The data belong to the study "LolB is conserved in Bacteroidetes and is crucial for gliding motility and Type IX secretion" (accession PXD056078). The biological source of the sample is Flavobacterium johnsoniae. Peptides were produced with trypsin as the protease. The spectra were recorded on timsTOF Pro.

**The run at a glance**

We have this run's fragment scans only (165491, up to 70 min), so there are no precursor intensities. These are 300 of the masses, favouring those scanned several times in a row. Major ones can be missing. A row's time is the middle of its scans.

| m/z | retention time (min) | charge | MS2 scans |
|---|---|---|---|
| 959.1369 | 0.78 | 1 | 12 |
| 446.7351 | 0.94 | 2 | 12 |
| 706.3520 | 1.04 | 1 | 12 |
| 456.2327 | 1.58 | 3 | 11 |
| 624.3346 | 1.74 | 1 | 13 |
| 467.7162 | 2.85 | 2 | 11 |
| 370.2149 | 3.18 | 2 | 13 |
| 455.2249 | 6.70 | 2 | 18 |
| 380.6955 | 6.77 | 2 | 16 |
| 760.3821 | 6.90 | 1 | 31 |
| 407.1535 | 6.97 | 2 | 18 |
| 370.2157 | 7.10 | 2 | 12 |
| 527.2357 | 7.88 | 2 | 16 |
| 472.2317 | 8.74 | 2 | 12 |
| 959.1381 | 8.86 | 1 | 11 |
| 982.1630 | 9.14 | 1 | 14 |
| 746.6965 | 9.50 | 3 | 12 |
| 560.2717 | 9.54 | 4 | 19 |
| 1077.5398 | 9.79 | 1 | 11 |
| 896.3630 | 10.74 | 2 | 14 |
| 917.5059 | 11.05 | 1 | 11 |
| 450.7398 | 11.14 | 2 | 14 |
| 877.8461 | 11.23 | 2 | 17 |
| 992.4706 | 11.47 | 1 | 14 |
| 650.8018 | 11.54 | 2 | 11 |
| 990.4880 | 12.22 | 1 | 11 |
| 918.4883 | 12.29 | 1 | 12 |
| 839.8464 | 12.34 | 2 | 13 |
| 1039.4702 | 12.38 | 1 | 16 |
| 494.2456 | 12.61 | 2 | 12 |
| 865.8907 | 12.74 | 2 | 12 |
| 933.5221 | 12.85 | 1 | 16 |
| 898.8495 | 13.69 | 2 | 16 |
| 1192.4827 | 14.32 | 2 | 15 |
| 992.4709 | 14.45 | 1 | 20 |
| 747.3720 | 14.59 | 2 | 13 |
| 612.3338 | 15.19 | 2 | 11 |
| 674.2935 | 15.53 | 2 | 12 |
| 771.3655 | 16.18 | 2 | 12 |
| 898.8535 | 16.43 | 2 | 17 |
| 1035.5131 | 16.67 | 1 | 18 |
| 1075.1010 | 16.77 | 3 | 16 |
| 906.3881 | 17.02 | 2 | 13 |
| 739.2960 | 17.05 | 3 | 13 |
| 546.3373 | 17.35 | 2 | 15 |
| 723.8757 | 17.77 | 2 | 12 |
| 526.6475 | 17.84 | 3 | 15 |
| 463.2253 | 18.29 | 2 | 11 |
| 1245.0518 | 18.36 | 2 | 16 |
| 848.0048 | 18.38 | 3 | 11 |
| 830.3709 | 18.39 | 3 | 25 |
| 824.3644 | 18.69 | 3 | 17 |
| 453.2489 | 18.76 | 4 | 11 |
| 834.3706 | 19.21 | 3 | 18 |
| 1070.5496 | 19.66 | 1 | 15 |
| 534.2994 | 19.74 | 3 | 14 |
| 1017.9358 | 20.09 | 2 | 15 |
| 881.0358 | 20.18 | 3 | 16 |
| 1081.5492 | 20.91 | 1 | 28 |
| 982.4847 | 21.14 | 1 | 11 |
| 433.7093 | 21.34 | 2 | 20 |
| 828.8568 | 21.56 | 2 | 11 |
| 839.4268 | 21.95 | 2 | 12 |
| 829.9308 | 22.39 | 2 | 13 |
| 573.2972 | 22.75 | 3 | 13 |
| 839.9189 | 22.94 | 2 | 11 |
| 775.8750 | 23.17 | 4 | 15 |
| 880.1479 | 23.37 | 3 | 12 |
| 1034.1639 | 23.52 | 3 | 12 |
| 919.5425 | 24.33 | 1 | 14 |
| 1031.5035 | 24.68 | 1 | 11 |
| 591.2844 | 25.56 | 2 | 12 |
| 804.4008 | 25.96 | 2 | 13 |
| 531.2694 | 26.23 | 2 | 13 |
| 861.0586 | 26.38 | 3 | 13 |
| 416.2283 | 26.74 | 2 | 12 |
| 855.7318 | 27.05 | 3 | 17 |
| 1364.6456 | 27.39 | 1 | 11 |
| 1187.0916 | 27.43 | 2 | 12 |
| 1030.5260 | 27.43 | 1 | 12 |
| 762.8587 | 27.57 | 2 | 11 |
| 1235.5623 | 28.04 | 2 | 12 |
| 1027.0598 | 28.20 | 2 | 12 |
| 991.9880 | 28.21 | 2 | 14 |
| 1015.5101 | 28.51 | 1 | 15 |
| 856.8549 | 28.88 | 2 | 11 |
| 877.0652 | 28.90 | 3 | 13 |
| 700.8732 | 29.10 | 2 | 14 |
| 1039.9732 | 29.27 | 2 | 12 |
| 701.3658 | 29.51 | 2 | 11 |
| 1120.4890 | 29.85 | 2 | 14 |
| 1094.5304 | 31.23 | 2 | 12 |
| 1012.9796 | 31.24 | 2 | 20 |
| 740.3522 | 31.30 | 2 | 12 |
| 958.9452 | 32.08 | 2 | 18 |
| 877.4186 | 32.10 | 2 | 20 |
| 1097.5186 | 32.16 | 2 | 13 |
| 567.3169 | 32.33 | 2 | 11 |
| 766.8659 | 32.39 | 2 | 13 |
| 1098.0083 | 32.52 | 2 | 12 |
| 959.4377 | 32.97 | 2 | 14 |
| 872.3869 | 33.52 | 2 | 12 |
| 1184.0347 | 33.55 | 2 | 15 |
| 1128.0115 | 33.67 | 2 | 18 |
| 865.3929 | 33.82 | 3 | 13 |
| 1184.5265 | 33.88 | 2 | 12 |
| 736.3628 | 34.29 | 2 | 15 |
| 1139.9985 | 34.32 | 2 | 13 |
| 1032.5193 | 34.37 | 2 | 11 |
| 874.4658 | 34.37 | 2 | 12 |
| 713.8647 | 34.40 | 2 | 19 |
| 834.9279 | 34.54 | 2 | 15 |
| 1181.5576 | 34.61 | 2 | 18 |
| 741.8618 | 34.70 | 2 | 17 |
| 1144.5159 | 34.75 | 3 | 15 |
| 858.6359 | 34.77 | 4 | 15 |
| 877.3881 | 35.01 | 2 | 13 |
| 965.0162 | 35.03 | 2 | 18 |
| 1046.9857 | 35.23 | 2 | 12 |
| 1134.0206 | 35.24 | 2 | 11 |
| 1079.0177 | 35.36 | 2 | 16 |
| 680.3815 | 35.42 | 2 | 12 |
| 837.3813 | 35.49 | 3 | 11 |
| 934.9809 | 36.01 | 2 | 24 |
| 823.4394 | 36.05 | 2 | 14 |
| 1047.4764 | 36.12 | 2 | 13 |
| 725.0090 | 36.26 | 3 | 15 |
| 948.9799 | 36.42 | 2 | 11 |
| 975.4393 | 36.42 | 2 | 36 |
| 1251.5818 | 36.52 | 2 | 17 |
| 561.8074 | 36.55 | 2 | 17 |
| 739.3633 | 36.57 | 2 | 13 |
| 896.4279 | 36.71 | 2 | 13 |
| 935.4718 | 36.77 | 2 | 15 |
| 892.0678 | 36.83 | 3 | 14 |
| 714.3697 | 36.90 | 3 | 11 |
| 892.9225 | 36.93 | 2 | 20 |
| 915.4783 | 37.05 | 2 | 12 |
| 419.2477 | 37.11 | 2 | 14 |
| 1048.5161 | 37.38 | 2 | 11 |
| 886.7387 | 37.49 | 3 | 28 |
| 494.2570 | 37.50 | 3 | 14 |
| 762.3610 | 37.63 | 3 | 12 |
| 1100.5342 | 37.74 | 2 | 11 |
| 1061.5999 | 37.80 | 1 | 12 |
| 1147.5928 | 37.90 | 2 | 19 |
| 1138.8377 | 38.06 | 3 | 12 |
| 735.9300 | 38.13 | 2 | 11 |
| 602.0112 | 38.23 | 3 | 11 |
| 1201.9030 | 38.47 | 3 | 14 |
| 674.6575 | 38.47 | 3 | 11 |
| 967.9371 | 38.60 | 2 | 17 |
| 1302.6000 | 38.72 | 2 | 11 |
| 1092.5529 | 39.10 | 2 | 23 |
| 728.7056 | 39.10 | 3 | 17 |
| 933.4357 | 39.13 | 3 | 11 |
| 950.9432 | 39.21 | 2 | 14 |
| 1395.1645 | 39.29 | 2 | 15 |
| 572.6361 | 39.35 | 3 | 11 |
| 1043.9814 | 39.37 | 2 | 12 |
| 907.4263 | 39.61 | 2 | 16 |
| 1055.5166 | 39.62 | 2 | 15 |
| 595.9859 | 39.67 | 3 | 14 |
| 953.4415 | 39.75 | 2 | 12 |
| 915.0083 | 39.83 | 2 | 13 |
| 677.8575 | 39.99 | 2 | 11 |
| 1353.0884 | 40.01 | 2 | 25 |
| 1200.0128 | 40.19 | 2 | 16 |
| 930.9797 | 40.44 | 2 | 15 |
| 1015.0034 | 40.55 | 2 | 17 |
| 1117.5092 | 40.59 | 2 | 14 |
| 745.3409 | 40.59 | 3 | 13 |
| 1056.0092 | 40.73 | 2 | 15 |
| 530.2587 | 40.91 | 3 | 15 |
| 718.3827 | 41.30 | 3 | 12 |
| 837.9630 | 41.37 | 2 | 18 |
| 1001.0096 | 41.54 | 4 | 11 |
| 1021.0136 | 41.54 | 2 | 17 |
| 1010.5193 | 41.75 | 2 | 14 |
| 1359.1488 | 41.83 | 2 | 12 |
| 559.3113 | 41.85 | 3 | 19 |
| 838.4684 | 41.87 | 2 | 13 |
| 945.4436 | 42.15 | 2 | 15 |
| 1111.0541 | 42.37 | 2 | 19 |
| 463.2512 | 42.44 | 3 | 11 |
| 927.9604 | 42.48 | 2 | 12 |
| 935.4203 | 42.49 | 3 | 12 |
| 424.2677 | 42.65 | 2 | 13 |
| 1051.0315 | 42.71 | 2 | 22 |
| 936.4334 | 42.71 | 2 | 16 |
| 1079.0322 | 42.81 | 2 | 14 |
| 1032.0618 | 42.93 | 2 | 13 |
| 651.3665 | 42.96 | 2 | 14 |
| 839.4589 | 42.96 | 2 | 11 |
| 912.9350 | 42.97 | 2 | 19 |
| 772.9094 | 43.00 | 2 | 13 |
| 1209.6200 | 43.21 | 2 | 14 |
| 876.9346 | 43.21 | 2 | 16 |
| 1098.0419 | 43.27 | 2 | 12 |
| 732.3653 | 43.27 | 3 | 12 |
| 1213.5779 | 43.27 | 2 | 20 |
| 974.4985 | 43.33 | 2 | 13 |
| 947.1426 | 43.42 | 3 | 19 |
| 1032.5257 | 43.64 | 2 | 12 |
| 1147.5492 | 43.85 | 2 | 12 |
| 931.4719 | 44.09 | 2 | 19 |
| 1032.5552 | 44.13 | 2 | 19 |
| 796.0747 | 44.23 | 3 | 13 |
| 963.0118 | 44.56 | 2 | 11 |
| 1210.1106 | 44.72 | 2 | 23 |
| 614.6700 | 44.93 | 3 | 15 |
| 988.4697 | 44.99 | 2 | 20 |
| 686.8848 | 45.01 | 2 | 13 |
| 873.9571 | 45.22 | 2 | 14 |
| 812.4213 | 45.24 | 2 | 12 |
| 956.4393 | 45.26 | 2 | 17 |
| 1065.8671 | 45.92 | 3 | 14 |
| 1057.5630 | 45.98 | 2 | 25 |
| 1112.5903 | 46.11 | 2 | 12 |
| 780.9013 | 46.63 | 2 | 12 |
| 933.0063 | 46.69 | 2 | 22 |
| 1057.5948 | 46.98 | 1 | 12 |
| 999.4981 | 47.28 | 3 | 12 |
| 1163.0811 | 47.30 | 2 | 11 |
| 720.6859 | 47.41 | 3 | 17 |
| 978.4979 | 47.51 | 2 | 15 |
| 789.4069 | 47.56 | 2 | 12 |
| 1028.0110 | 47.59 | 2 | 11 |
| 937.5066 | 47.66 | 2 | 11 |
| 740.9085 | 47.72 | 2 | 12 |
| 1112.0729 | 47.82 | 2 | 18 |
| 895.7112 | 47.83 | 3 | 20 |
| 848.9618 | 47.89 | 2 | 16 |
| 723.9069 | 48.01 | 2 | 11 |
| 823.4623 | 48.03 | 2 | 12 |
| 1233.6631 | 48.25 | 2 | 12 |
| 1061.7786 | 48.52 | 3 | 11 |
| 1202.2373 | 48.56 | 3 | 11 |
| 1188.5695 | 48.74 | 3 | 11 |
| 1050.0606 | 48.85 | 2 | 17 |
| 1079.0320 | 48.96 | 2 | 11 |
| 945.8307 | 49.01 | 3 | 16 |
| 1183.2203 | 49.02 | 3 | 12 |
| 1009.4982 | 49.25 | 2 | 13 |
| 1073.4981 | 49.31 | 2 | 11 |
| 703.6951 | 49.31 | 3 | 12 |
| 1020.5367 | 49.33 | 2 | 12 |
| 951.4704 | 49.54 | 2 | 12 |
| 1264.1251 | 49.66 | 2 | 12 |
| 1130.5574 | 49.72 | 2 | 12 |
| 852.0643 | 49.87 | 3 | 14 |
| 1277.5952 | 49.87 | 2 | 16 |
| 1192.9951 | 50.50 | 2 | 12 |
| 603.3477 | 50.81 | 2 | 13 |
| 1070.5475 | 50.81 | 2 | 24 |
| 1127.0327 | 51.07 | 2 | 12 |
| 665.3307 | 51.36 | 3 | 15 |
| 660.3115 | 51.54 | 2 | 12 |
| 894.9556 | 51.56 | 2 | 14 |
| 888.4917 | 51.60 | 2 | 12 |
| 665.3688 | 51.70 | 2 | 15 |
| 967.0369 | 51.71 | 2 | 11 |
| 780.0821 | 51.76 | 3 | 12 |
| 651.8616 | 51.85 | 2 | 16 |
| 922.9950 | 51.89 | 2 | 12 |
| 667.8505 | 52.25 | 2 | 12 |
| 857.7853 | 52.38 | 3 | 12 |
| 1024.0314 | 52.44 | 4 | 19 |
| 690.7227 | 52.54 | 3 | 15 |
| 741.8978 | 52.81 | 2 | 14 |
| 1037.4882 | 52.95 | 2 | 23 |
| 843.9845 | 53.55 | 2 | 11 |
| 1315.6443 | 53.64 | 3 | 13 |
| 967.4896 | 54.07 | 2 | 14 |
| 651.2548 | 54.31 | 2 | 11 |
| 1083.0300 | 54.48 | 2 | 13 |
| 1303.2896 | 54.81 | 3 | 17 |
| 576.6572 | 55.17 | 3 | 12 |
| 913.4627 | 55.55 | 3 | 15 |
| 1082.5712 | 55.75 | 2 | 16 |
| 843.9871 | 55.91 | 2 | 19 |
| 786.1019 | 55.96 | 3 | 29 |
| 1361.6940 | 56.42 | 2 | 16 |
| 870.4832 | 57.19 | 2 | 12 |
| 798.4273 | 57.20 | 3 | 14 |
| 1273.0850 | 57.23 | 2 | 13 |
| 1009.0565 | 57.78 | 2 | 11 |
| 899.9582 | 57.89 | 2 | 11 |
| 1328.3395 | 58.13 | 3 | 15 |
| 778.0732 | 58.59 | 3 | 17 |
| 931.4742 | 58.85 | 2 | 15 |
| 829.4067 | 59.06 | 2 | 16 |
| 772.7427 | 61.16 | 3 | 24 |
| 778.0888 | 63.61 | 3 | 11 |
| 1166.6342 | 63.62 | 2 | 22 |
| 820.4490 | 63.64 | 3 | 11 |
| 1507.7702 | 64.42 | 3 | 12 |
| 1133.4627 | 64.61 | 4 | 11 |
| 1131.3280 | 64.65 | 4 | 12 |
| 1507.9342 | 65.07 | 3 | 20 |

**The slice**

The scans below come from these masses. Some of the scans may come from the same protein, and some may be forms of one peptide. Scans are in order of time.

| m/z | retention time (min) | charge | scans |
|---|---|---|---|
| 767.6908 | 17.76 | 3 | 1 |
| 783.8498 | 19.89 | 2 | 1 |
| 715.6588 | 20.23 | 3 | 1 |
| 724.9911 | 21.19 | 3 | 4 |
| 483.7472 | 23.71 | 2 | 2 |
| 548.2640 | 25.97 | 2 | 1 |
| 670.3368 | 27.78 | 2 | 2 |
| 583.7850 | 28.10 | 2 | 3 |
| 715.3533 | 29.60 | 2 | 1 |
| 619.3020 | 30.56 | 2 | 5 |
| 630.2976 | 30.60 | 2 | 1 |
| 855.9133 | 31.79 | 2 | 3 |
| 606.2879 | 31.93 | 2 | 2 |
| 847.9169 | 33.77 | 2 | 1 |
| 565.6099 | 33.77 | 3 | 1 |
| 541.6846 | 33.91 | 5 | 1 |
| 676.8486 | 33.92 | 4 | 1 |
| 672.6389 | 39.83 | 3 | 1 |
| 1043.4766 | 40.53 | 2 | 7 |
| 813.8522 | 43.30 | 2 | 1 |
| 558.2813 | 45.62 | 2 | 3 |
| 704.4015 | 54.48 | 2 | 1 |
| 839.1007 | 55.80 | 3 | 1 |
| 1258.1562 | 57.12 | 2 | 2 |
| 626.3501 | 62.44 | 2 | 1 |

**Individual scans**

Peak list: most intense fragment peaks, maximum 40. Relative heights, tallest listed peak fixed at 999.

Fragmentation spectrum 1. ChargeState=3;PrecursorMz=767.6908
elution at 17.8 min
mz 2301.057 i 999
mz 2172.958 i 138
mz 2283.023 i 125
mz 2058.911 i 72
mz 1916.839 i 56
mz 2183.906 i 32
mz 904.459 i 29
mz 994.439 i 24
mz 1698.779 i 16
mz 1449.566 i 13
Sequences that fit:
1. KNAASMSFTTNEDTGANETRR (fairly high)
Protein: TonB-dependent receptor, plug (Fjoh_0150, A5FNN2)
Peak identities: 904.459: y8 | 994.439: y18++ | 1698.779: y15 | 1916.839: y17 | 2058.911: y19 | 2172.958: y20 | 2301.057: prec

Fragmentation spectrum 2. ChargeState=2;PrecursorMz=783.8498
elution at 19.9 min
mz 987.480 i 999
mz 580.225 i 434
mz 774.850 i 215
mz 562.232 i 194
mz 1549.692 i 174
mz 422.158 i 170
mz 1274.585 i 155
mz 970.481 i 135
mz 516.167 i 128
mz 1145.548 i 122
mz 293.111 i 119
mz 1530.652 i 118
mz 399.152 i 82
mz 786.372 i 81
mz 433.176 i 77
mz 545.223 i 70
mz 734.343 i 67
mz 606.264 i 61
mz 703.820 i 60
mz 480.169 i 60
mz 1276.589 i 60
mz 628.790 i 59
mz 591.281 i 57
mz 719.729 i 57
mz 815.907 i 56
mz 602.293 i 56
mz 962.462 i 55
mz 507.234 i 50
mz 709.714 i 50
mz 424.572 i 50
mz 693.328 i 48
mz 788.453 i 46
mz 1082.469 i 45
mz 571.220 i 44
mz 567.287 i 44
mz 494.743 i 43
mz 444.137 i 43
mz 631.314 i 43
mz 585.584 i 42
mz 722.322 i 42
Sequences that fit:
1. YEEGTPTGTTYYGK (medium)
Protein: TonB-dependent receptor, plug (Fjoh_0150, A5FNN2), if the peptide is right
Peak identities: 293.111: b2 | 422.158: b3 | 580.225: b5 | 628.790: y12-H2O++ | 631.314: y5 | 693.328: y13-H2O++ | 774.850: prec-H2O++ | 987.480: y9 | 1145.548: y11 | 1274.585: y12

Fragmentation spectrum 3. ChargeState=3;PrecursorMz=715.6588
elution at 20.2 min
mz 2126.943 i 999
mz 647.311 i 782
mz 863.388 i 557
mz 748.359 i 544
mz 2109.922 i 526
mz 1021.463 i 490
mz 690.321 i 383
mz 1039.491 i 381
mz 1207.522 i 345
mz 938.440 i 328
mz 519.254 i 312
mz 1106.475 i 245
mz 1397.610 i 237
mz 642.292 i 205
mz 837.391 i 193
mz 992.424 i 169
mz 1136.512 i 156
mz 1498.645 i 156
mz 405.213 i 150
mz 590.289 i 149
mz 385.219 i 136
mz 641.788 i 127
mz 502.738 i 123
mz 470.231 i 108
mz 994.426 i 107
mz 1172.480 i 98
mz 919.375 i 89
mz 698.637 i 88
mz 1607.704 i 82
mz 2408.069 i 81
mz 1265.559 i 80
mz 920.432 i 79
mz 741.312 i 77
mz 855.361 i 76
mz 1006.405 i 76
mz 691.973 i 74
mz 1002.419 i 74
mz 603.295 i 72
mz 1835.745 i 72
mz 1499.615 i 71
Sequences that fit:
1. KNAASMSFTTNEDTGANETR (high)
Protein: TonB-dependent receptor, plug (Fjoh_0150, A5FNN2)
Peak identities: 385.219: b4 | 405.213: y3 | 519.254: y4 | 590.289: y5 | 603.295: b6 | 641.788: b12++ | 647.311: y6 | 690.321: b7 | 741.312: b14-NH3++ | 748.359: y7 | 837.391: b8 | 863.388: y8 | 920.432: b9-H2O | 938.440: b9 | 992.424: y9 | 1021.463: b10-H2O | 1039.491: b10 | 1106.475: y10 | 1136.512: b11-NH3 | 1207.522: y11 | 1265.559: b12-NH3 | 1397.610: b13 | 1498.645: b14

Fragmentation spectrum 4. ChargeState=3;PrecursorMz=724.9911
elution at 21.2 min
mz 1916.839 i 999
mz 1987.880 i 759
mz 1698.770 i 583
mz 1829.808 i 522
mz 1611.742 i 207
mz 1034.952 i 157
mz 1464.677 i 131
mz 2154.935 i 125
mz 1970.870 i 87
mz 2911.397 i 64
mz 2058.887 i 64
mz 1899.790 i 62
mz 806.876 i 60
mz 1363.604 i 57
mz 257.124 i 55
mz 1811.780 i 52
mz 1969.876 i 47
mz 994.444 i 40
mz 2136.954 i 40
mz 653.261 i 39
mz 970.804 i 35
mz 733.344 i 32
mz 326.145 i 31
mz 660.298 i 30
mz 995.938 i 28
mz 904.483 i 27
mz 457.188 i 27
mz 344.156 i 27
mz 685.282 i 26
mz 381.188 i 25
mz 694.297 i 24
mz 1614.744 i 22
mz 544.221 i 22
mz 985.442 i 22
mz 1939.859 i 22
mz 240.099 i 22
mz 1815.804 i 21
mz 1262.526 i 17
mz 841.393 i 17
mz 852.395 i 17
Against scan 1, the neutral mass is about 128.10 Da lighter. Shared peaks include that scan's y15, y17 and y18++.
Sequences that fit:
1. NAASMSFTTNEDTGANETRR (fairly high)
Protein: TonB-dependent receptor, plug (Fjoh_0150, A5FNN2)
Peak identities: 240.099: b3-NH3 | 257.124: b3 | 326.145: b4-H2O | 344.156: b4 | 457.188: b5-H2O | 544.221: b6-H2O | 985.442: y18-H2O++ | 994.444: y18++ | 1464.677: y13 | 1611.742: y14 | 1698.770: y15 | 1811.780: y16-H2O | 1829.808: y16 | 1916.839: y17 | 1969.876: y18-H2O | 1970.870: y18-NH3 | 1987.880: y18

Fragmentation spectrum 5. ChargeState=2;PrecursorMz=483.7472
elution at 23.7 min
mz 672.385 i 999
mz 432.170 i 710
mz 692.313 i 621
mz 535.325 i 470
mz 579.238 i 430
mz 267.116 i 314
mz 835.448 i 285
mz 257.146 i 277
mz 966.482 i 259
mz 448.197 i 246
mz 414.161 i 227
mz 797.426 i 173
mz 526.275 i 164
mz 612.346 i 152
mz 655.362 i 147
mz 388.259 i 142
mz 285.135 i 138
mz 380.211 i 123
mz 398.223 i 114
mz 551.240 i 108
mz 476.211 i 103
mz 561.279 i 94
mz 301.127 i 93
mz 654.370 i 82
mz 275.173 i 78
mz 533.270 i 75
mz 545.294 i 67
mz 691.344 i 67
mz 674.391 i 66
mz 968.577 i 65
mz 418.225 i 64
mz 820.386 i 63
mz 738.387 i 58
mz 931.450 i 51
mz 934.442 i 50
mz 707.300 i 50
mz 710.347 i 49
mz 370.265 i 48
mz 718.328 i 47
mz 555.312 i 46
Sequences that fit:
1. MYHFLQK (high)
Protein: 50S ribosomal protein L27 (SAMN05444388_10977, A0A1M6P2X7)
Peak identities: 267.116: a2 | 275.173: y2 | 285.135: HF internal | 388.259: y3 | 414.161: b3-H2O | 418.225: y6++ | 432.170: b3 | 448.197: YHF internal | 526.275: HFLQ internal | 535.325: y4 | 561.279: YHFL internal | 579.238: b4 | 655.362: y5-NH3 | 672.385: y5 | 692.313: b5 | 820.386: b6 | 835.448: y6 | 966.482: prec

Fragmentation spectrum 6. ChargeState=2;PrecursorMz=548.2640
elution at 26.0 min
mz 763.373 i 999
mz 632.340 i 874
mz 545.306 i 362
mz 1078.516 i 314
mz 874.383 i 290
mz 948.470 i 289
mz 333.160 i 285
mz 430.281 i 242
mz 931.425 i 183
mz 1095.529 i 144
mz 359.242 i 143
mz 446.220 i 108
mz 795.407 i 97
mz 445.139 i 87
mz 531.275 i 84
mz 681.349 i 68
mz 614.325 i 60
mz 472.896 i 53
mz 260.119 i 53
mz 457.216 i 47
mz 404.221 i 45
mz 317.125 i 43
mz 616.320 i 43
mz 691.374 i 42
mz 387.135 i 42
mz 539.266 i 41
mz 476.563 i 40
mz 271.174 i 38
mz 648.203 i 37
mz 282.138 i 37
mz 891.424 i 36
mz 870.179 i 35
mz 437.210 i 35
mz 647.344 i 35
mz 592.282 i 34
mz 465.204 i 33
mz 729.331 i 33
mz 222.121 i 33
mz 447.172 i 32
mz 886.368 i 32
Sequences that fit:
1. FGQMSDAALR (high)
Protein: 50S ribosomal protein L27 (SAMN05444388_10977, A0A1M6P2X7)
Peak identities: 271.174: y2-NH3 | 333.160: b3 | 359.242: y3 | 430.281: y4 | 437.210: y8-H2O++ | 446.220: y8++ | 447.172: b4-NH3 | 539.266: prec-H2O++ | 545.306: y5 | 614.325: y6-H2O | 632.340: y6 | 763.373: y7 | 891.424: y8 | 931.425: y9-NH3 | 948.470: y9 | 1095.529: prec

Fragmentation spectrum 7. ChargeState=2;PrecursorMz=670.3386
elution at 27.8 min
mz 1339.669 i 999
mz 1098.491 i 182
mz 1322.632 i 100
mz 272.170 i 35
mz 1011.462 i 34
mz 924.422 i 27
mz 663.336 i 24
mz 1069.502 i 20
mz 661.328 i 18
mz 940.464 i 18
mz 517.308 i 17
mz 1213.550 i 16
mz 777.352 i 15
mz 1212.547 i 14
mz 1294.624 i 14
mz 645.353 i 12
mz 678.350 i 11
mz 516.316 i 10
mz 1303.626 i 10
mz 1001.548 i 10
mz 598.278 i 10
Sequences that fit:
1. KISSFDNFEPR (high)
Protein: TonB-dependent receptor, plug (Fjoh_0150, A5FNN2)
Peak identities: 272.170: y2 | 661.328: prec-H2O++ | 678.350: b6 | 777.352: y6 | 924.422: y7 | 1011.462: y8 | 1098.491: y9 | 1339.669: prec

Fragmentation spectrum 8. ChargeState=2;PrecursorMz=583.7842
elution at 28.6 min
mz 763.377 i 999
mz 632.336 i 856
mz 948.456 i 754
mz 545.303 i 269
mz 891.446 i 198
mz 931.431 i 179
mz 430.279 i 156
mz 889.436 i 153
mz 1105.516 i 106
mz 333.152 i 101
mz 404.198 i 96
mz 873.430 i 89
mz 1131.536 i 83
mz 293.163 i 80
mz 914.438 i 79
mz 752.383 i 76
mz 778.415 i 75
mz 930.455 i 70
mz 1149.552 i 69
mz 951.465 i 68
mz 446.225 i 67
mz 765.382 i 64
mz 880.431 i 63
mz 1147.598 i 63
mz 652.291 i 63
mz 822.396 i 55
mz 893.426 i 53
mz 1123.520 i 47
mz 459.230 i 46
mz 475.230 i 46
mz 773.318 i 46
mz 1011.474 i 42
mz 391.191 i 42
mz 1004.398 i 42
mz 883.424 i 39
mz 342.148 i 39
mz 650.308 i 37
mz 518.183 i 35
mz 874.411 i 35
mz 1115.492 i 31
Relative to scan 6, the neutral mass is about 71.04 Da heavier. Recurring here: scan 6's y4, y5, y6, y7, y8++ and y9. Shifted by that mass: that scan's b3 to 404.198 (b4 here).
Sequences that fit:
1. AFGQMSDAALR (high)
Protein: 50S ribosomal protein L27 (SAMN05444388_10977, A0A1M6P2X7)
Peak identities: 404.198: b4 | 430.279: y4 | 446.225: y8++ | 545.303: y5 | 632.336: y6 | 763.377: y7 | 873.430: y8-H2O | 874.411: y8-NH3 | 891.446: y8 | 930.455: y9-H2O | 931.431: y9-NH3 | 948.456: y9

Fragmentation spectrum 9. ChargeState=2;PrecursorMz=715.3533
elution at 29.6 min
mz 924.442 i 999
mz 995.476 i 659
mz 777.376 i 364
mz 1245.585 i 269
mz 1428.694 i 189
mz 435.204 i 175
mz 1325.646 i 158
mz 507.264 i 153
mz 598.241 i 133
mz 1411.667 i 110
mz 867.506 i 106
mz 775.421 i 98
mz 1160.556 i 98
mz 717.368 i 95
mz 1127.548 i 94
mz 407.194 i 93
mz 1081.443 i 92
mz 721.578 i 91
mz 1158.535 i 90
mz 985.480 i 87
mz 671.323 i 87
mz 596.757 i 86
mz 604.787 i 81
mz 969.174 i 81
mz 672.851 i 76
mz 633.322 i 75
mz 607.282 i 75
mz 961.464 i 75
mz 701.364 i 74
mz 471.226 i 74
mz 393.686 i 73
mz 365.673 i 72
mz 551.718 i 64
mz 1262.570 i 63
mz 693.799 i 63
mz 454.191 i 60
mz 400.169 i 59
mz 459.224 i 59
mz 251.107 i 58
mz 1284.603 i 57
Sequences that fit:
1. ALSYAFNDNTSVK (fairly high)
Protein: TonB-dependent receptor, plug (Fjoh_0150, A5FNN2)
Peak identities: 671.323: y12-NH3++ | 777.376: y7 | 924.442: y8 | 995.476: y9 | 1158.535: y10 | 1245.585: y11

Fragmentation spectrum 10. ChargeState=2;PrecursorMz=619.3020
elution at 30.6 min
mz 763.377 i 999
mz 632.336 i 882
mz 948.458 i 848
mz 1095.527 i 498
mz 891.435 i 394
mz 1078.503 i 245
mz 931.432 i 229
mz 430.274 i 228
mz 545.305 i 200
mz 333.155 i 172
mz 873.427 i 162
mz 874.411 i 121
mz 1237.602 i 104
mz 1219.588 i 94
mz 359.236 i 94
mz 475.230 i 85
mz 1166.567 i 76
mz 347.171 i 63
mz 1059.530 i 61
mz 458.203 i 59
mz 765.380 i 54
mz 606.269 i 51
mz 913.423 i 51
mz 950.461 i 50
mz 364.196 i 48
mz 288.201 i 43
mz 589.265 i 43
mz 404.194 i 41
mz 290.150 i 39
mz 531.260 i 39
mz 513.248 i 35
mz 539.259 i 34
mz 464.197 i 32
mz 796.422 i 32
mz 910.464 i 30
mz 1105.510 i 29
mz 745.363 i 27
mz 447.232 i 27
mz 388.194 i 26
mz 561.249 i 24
Compared with scan 8, this peptide measures about 71.04 Da heavier. Recurring here: scan 8's y4, y5, y6, y7, y8 and y9. Moved by the same mass: that scan's b4 to 475.230 (b5 here).
Sequences that fit:
1. AAFGQMSDAALR (high)
Protein: 50S ribosomal protein L27 (SAMN05444388_10977, A0A1M6P2X7)
Peak identities: 288.201: y2 | 290.150: b3 | 333.155: FGQ internal | 347.171: b4 | 359.236: y3 | 404.194: AFGQ internal | 430.274: y4 | 447.232: a5 | 458.203: b5-NH3 | 464.197: FGQM internal | 475.230: b5 | 539.259: y10-H2O++ | 545.305: y5 | 606.269: b6 | 632.336: y6 | 745.363: y7-H2O | 763.377: y7 | 873.427: y8-H2O | 874.411: y8-NH3 | 891.435: y8 | 931.432: y9-NH3 | 948.458: y9 | 1078.503: y10-NH3 | 1095.527: y10 | 1166.567: y11 | 1237.602: prec

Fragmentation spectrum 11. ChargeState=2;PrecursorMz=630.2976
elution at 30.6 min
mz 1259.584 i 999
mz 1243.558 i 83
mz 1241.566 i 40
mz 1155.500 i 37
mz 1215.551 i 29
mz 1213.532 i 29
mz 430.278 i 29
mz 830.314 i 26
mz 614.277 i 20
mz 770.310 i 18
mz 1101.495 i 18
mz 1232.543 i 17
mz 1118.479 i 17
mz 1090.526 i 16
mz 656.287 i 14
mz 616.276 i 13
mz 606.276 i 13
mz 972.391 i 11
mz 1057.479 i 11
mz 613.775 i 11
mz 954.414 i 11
Sequences that fit:
1. AAFGQMSDAALR, carrying a sodium ion in place of a proton (+21.982 Da) at an undetermined site (low)
Protein: 50S ribosomal protein L27 (SAMN05444388_10977, A0A1M6P2X7), if the peptide is right
Peak identities: 430.278: y4 | 606.276: b6 | 830.314: b8 | 972.391: b10 | 1259.584: prec

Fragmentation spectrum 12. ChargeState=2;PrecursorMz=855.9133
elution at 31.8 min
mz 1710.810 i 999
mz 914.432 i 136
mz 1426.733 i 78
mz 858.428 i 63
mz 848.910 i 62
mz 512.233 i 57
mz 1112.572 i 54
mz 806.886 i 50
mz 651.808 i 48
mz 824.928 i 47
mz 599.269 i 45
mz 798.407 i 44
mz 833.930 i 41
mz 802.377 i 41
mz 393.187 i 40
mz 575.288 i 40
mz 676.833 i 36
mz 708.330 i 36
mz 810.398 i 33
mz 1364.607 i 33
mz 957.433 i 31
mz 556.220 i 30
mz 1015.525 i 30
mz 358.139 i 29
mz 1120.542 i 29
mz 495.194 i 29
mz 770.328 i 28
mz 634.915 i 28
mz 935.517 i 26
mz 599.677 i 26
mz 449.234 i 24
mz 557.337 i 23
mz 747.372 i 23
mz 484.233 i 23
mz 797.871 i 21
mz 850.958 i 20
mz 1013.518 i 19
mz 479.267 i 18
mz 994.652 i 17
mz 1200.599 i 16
Sequences that fit:
1. M(ox)HNLSVVGSYEFSPK (fairly high)
Protein: TonB-dependent receptor, plug (Fjoh_0150, A5FNN2)
Peak identities: 512.233: b4 | 599.269: b5 | 914.432: y8 | 1112.572: y10 | 1426.733: y13

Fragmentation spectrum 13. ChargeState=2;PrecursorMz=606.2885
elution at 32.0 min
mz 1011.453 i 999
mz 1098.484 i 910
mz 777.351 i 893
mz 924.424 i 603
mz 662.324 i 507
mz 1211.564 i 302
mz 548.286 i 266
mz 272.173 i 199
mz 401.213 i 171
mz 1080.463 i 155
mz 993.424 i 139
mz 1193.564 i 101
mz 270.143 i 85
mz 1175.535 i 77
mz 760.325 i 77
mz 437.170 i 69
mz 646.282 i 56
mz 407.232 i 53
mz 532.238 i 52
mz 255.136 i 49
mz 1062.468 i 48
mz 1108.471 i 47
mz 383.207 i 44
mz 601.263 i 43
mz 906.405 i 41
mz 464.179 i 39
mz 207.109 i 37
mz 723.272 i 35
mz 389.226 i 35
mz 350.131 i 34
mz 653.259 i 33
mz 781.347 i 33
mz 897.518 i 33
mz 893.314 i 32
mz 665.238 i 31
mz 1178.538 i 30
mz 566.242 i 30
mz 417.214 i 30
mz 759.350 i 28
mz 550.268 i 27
Relative to scan 7, the neutral mass is about 128.10 Da lighter. The peaks in common include that scan's y2, y6, y7, y8 and y9.
Sequences that fit:
1. ISSFDNFEPR (high)
Protein: TonB-dependent receptor, plug (Fjoh_0150, A5FNN2)
Peak identities: 270.143: b3-H2O | 272.173: y2 | 383.207: y3-H2O | 401.213: y3 | 417.214: b4-H2O | 437.170: SSFD internal | 464.179: SFDN internal | 532.238: b5-H2O | 548.286: y4 | 646.282: b6-H2O | 662.324: y5 | 759.350: y6-H2O | 760.325: y6-NH3 | 777.351: y6 | 906.405: y7-H2O | 924.424: y7 | 1011.453: y8 | 1080.463: y9-H2O | 1098.484: y9 | 1211.564: prec

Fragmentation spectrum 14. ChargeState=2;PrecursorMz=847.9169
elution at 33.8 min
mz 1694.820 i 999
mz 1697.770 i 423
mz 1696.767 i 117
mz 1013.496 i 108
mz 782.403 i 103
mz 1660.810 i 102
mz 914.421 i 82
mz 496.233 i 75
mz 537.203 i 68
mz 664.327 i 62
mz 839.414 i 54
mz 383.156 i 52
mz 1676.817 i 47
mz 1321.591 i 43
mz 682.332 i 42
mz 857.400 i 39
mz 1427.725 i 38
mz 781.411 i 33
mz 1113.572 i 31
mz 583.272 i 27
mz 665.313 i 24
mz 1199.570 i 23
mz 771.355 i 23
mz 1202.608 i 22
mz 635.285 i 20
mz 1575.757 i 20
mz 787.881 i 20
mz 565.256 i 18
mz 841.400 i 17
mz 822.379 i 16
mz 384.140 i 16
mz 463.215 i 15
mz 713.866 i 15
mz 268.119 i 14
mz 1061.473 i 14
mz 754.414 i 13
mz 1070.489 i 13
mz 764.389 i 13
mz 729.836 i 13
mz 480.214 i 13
Compared with scan 12, the neutral mass is about 15.99 Da lighter. The peaks in common include that scan's y8. Shifted by that mass: scan 12's b4 to 496.233, b5 to 583.272.
Sequences that fit:
1. MHNLSVVGSYEFSPK (high)
Protein: TonB-dependent receptor, plug (Fjoh_0150, A5FNN2)
Peak identities: 383.156: b3 | 496.233: b4 | 565.256: b5-H2O | 583.272: b5 | 664.327: b6-H2O | 665.313: b6-NH3 | 682.332: b6 | 713.866: y13++ | 764.389: b7-NH3 | 781.411: b7 | 782.403: y14++ | 839.414: prec-NH3++ | 857.400: y7 | 914.421: y8 | 1013.496: y9 | 1070.489: b10-H2O | 1199.570: b11-H2O | 1694.820: prec

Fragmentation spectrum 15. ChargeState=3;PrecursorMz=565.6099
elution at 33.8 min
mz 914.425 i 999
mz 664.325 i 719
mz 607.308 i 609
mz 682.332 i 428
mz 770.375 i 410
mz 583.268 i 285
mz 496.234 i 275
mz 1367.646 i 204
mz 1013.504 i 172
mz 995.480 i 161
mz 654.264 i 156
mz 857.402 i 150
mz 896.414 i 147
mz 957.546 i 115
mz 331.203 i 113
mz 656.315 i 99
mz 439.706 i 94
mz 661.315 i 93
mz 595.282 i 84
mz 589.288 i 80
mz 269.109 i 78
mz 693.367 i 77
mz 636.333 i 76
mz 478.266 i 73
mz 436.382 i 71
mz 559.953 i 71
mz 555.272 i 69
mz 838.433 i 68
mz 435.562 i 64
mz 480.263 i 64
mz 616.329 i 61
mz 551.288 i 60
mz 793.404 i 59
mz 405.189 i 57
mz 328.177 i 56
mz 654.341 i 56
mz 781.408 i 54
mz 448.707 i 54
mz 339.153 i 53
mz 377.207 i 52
The same neutral mass as scan 14, at another charge and at about the same time. Shared peaks include scan 14's b4, b5, b6, b7, y7, y8 and y9.
Sequences that fit:
1. MHNLSVVGSYEFSPK (high)
Protein: TonB-dependent receptor, plug (Fjoh_0150, A5FNN2)
Peak identities: 269.109: b2 | 331.203: y3 | 448.707: y8-H2O++ | 478.266: y4 | 496.234: b4 | 555.272: a5 | 583.268: b5 | 589.288: y5-H2O | 607.308: y5 | 654.341: a6 | 664.325: b6-H2O | 682.332: b6 | 770.375: y6 | 781.408: b7 | 838.433: b8 | 857.402: y7 | 896.414: y8-H2O | 914.425: y8 | 995.480: y9-H2O | 1013.504: y9

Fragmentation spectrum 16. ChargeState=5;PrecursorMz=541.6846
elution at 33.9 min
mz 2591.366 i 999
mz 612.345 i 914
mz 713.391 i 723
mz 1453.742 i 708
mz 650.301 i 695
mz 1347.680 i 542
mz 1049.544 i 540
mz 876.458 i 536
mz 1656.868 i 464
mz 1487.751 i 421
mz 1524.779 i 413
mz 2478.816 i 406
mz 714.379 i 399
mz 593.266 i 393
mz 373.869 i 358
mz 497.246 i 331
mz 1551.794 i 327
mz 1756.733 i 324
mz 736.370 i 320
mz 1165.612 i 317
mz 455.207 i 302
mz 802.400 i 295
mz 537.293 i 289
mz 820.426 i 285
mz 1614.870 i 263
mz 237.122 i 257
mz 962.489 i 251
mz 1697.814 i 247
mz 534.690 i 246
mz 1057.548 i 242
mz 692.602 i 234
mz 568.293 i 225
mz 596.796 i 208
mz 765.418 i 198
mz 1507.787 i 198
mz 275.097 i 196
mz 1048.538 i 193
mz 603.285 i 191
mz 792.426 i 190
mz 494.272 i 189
Sequences that fit:
1. NENRLPLFHHLDVAATYTPRPDK (fairly high)
Protein: TonB-dependent receptor, plug (Fjoh_0150, A5FNN2)
Peak identities: 373.869: y10+++ | 612.345: y5 | 713.391: y6 | 792.426: y14++ | 820.426: b7-NH3 | 876.458: y7 | 1048.538: y9 | 1165.612: y20-NH3++ | 1656.868: b14

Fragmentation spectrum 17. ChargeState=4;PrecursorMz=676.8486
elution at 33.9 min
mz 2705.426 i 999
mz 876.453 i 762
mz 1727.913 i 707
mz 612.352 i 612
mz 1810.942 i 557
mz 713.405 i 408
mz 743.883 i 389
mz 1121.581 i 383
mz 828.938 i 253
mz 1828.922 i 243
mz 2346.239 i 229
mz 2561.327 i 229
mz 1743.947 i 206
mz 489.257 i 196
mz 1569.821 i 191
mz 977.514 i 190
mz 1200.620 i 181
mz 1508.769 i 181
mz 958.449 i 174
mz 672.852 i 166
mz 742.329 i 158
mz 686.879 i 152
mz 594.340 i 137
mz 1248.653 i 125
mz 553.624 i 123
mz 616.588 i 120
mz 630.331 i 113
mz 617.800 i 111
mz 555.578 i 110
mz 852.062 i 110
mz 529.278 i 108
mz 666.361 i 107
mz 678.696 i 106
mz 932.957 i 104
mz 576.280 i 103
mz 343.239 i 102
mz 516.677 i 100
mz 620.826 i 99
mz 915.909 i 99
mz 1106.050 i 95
Same neutral mass as scan 16, at another charge and at about the same time. Recurring here: that scan's y5, y6 and y7.
Sequences that fit:
1. NENRLPLFHHLDVAATYTPRPDK (fairly high)
Protein: TonB-dependent receptor, plug (Fjoh_0150, A5FNN2)
Peak identities: 489.257: y8++ | 529.278: b13+++ | 594.340: y5-H2O | 612.352: y5 | 620.826: b10-H2O++ | 713.405: y6 | 743.883: b12++ | 828.938: b14++ | 876.453: y7 | 977.514: y8 | 1121.581: b9 | 1200.620: y11-H2O | 1727.913: b15 | 1810.942: b16-H2O | 1828.922: b16 | 2346.239: b20

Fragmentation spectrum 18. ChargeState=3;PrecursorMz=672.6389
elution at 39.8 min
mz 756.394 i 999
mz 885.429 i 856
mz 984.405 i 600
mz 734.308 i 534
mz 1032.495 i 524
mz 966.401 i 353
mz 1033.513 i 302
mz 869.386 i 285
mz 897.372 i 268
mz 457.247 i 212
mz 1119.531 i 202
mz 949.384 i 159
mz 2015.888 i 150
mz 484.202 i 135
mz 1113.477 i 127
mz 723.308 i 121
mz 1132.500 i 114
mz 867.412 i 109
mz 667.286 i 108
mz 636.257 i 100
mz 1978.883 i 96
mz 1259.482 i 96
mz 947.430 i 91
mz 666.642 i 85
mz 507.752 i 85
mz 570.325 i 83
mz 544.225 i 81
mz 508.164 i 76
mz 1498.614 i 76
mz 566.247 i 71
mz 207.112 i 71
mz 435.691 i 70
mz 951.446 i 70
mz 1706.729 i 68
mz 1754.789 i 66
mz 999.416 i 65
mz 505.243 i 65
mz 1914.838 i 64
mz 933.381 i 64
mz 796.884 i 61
Sequences that fit:
1. NFKDNDYSFEGELFYK (high)
Protein: TonB-dependent receptor, plug (Fjoh_0150, A5FNN2)
Peak identities: 457.247: y3 | 484.202: b8-NH3++ | 505.243: b4 | 507.752: y8-H2O++ | 508.164: DNDY internal | 566.247: b9++ | 570.325: y4 | 666.642: prec-H2O+++ | 734.308: b6 | 756.394: y6 | 867.412: y7-H2O | 869.386: y14-NH3++ | 885.429: y7 | 897.372: b7 | 951.446: y15++ | 966.401: b8-H2O | 984.405: b8 | 1032.495: y8 | 1113.477: b9-H2O | 1119.531: y9 | 1706.729: b14 | 1754.789: y14 | 2015.888: prec

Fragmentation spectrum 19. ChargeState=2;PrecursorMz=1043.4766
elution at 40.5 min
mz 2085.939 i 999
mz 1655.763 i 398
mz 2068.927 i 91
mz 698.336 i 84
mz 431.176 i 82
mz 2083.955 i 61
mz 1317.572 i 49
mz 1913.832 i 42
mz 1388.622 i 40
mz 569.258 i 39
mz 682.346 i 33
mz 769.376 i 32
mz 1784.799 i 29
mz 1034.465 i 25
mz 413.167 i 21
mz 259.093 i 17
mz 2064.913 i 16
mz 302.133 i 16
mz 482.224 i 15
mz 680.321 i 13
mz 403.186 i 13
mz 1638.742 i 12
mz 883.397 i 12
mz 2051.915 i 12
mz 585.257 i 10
Sequences that fit:
1. TAEEPGIANGDWYLSGYDK (high)
Protein: TonB-dependent receptor, plug (Fjoh_0150, A5FNN2)
Peak identities: 259.093: EE internal | 302.133: b3 | 413.167: b4-H2O | 431.176: b4 | 482.224: y4 | 569.258: y5 | 585.257: b6 | 680.321: b7-H2O | 682.346: y6 | 698.336: b7 | 769.376: b8 | 1034.465: prec-H2O++ | 1317.572: y11 | 1388.622: y12 | 1638.742: y15-NH3 | 1655.763: y15 | 1784.799: y16 | 1913.832: y17 | 2085.939: prec

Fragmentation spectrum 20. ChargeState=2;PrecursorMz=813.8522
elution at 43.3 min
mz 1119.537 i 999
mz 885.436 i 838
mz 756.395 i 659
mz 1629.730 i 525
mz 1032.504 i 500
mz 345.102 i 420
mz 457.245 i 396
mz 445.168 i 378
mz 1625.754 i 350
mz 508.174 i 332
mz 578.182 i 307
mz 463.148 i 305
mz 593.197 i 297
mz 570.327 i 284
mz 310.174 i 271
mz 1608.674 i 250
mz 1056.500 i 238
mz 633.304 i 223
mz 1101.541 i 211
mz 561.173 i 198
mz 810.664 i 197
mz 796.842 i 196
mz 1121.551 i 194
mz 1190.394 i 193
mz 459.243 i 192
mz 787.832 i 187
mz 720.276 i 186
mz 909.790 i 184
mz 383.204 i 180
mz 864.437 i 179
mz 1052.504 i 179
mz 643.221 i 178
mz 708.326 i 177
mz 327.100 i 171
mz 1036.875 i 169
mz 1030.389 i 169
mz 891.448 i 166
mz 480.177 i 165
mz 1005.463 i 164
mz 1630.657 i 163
Against scan 18, this peptide measures about 389.21 Da lighter. The peaks in common include that scan's y3, y4, y6, y7, y8 and y9. Moved by the same mass: that scan's b6 to 345.102 (b3 here), b7 to 508.174 (b4 here).
Sequences that fit:
1. DNDYSFEGELFYK (high)
Protein: TonB-dependent receptor, plug (Fjoh_0150, A5FNN2)
Peak identities: 310.174: y2 | 345.102: b3 | 457.245: y3 | 508.174: b4 | 570.327: y4 | 578.182: b5-NH3 | 756.395: y6 | 885.436: y7 | 1032.504: y8 | 1101.541: y9-H2O | 1119.537: y9

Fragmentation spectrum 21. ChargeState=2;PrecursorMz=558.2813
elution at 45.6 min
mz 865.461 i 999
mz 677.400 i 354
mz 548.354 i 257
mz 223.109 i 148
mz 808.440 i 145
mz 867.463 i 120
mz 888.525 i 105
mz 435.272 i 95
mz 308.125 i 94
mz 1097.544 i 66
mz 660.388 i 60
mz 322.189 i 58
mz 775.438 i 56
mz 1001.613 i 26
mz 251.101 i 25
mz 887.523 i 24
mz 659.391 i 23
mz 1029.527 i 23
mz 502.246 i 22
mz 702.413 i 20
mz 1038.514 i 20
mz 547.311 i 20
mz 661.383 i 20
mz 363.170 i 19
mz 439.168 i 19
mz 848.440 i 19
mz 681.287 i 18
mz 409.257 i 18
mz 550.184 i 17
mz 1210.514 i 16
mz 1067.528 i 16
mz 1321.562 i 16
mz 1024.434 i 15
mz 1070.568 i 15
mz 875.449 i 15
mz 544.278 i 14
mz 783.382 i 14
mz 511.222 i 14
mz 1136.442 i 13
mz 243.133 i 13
Sequences that fit:
1. SYGMELLFR (high)
Protein: TonB-dependent receptor, plug (Fjoh_0150, A5FNN2)
Peak identities: 223.109: a2 | 243.133: EL internal | 251.101: b2 | 308.125: b3 | 322.189: y2 | 435.272: y3 | 439.168: b4 | 548.354: y4 | 659.391: y5-H2O | 677.400: y5 | 681.287: b6 | 808.440: y6 | 848.440: y7-NH3 | 865.461: y7

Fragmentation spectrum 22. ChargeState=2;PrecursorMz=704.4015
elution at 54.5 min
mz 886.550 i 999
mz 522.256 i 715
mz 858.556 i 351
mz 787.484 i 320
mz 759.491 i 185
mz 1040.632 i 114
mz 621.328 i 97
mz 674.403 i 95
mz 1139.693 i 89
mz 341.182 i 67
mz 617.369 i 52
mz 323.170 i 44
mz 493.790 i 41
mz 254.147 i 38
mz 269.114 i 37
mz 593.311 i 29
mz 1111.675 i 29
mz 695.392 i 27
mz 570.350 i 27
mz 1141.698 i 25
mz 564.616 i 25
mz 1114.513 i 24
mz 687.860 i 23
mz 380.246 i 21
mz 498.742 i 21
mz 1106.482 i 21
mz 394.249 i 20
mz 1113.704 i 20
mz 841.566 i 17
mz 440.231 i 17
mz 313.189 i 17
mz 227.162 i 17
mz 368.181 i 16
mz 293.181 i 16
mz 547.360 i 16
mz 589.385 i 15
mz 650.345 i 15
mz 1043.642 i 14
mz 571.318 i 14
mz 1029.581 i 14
Sequences that fit:
1. RLSIFGIVPGVSY (high)
Protein: TonB-dependent receptor, plug (Fjoh_0150, A5FNN2)
Peak identities: 269.114: y2 | 341.182: PGVS internal | 368.181: y3 | 394.249: b7++ | 522.256: y5 | 570.350: b11++ | 589.385: a5 | 617.369: b5 | 621.328: y6 | 674.403: b6 | 695.392: prec-H2O++ | 759.491: a7 | 787.484: b7 | 858.556: a8 | 886.550: b8 | 1040.632: b10 | 1139.693: b11

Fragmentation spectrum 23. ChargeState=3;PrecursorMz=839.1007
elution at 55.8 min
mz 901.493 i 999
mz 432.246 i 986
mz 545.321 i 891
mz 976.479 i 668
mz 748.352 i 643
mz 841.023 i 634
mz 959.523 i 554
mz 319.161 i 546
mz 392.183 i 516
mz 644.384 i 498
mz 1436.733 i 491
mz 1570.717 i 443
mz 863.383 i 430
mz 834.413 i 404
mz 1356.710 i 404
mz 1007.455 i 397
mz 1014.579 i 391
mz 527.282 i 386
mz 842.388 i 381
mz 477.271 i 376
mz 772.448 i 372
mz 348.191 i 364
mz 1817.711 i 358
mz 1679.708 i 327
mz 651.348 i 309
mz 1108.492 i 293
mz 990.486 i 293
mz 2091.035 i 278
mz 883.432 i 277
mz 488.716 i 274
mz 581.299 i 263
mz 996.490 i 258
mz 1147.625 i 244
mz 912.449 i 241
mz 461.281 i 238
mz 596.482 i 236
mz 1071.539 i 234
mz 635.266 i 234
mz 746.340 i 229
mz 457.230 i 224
Sequences that fit:
1. IDYIDGADILANNNIEQVILNGK (low)
Protein: TonB-dependent receptor, plug (Fjoh_0150, A5FNN2), if the peptide is right
Peak identities: 392.183: b3 | 748.352: b7 | 863.383: b8 | 976.479: b9 | 1071.539: b10-H2O

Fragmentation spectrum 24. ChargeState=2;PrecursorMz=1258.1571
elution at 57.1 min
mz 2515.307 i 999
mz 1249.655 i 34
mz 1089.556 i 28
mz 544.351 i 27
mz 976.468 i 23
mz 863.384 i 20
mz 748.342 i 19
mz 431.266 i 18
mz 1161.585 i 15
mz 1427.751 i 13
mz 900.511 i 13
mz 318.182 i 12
Sequences that fit:
1. IDYIDGADILANNNIEQVILNGK (fairly high)
Protein: TonB-dependent receptor, plug (Fjoh_0150, A5FNN2)
Peak identities: 318.182: y3 | 431.266: y4 | 544.351: y5 | 863.384: b8 | 900.511: y8 | 976.468: b9 | 1089.556: b10 | 1249.655: prec-NH3++

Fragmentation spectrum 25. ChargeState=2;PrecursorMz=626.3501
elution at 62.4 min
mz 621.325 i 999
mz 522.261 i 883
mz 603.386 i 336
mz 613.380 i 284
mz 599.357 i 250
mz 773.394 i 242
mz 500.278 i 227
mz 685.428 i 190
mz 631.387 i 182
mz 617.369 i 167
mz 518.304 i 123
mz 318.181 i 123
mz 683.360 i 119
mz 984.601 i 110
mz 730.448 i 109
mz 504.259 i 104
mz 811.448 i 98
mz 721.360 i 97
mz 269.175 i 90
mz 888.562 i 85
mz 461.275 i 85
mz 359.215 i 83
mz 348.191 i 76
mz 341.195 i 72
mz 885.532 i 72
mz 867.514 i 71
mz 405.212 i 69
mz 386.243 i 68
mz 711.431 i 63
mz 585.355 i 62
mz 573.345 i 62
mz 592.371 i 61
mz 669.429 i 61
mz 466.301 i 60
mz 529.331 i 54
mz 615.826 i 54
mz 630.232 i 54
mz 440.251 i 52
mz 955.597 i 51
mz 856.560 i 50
Relative to scan 22, this peptide measures about 156.10 Da lighter. The peaks in common include scan 22's y5 and y6. Moved by the same mass: scan 22's b5 to 461.275 (b4 here), b6 to 518.304 (b5 here), b7 to 631.387 (b6 here), b8 to 730.448 (b7 here).
Sequences that fit:
1. LSIFGIVPGVSY (low)
Protein: TonB-dependent receptor, plug (Fjoh_0150, A5FNN2), if the peptide is right
Peak identities: 318.181: IFG internal | 348.191: SIF internal | 405.212: SIFG internal | 461.275: b4 | 500.278: b5-H2O | 518.304: b5 | 522.261: y5 | 603.386: a6 | 613.380: b6-H2O | 621.325: y6 | 631.387: b6 | 730.448: b7

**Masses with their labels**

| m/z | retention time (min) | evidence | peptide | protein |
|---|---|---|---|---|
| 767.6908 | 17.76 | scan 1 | KNAASMSFTTNEDTGANETRR | TonB-dependent receptor, plug (A5FNN2) |
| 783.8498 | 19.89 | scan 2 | YEEGTPTGTTYYGK (uncertain) | TonB-dependent receptor, plug (A5FNN2), if the peptide is right |
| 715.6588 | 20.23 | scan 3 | KNAASMSFTTNEDTGANETR | TonB-dependent receptor, plug (A5FNN2) |
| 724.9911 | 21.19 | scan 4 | NAASMSFTTNEDTGANETRR | TonB-dependent receptor, plug (A5FNN2) |
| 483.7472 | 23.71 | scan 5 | MYHFLQK | 50S ribosomal protein L27 (A0A1M6P2X7) |
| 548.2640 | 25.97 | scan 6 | FGQMSDAALR | 50S ribosomal protein L27 (A0A1M6P2X7) |
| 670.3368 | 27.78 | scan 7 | KISSFDNFEPR | TonB-dependent receptor, plug (A5FNN2) |
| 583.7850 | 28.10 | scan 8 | AFGQMSDAALR | 50S ribosomal protein L27 (A0A1M6P2X7) |
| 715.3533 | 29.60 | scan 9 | ALSYAFNDNTSVK | TonB-dependent receptor, plug (A5FNN2) |
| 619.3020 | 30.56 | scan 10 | AAFGQMSDAALR | 50S ribosomal protein L27 (A0A1M6P2X7) |
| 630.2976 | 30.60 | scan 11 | AAFGQMSDAALR and a sodium ion in place of a proton (+21.982 Da), position not fixed by the fragments (only a guess) | 50S ribosomal protein L27 (A0A1M6P2X7), if the peptide is right |
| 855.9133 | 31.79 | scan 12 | M(ox)HNLSVVGSYEFSPK | TonB-dependent receptor, plug (A5FNN2) |
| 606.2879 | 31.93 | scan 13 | ISSFDNFEPR | TonB-dependent receptor, plug (A5FNN2) |
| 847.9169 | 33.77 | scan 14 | MHNLSVVGSYEFSPK | TonB-dependent receptor, plug (A5FNN2) |
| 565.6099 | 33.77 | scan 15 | MHNLSVVGSYEFSPK | TonB-dependent receptor, plug (A5FNN2) |
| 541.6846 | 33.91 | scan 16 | NENRLPLFHHLDVAATYTPRPDK | TonB-dependent receptor, plug (A5FNN2) |
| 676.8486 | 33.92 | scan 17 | NENRLPLFHHLDVAATYTPRPDK | TonB-dependent receptor, plug (A5FNN2) |
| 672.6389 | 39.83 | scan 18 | NFKDNDYSFEGELFYK | TonB-dependent receptor, plug (A5FNN2) |
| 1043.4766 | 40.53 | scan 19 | TAEEPGIANGDWYLSGYDK | TonB-dependent receptor, plug (A5FNN2) |
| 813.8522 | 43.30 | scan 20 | DNDYSFEGELFYK | TonB-dependent receptor, plug (A5FNN2) |
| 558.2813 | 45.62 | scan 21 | SYGMELLFR | TonB-dependent receptor, plug (A5FNN2) |
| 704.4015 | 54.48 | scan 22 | RLSIFGIVPGVSY | TonB-dependent receptor, plug (A5FNN2) |
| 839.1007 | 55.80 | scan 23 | IDYIDGADILANNNIEQVILNGK (uncertain) | TonB-dependent receptor, plug (A5FNN2), if the peptide is right |
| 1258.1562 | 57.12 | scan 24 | IDYIDGADILANNNIEQVILNGK | TonB-dependent receptor, plug (A5FNN2) |
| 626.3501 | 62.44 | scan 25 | LSIFGIVPGVSY (uncertain) | TonB-dependent receptor, plug (A5FNN2), if the peptide is right |

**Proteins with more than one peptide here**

- Scans 1, 3, 4, 7, 9, 12, 13, 14, 15, 16, 17, 18, 19, 20, 21, 22 and 24: 14 peptides of TonB-dependent receptor, plug (Fjoh_0150, A5FNN2). These scans cover residues 576-586, 588-600, 647-662, 668-690, 693-701, 726-759, 795-817 and 836-868 of its 872 residues. Scans 2, 23 and 25 may belong here too.
- Scans 5, 6, 8 and 10: 4 peptides of 50S ribosomal protein L27 (SAMN05444388_10977, A0A1M6P2X7). These scans cover residues 1-7 and 71-82 of its 140 residues. Scan 11 may belong here too.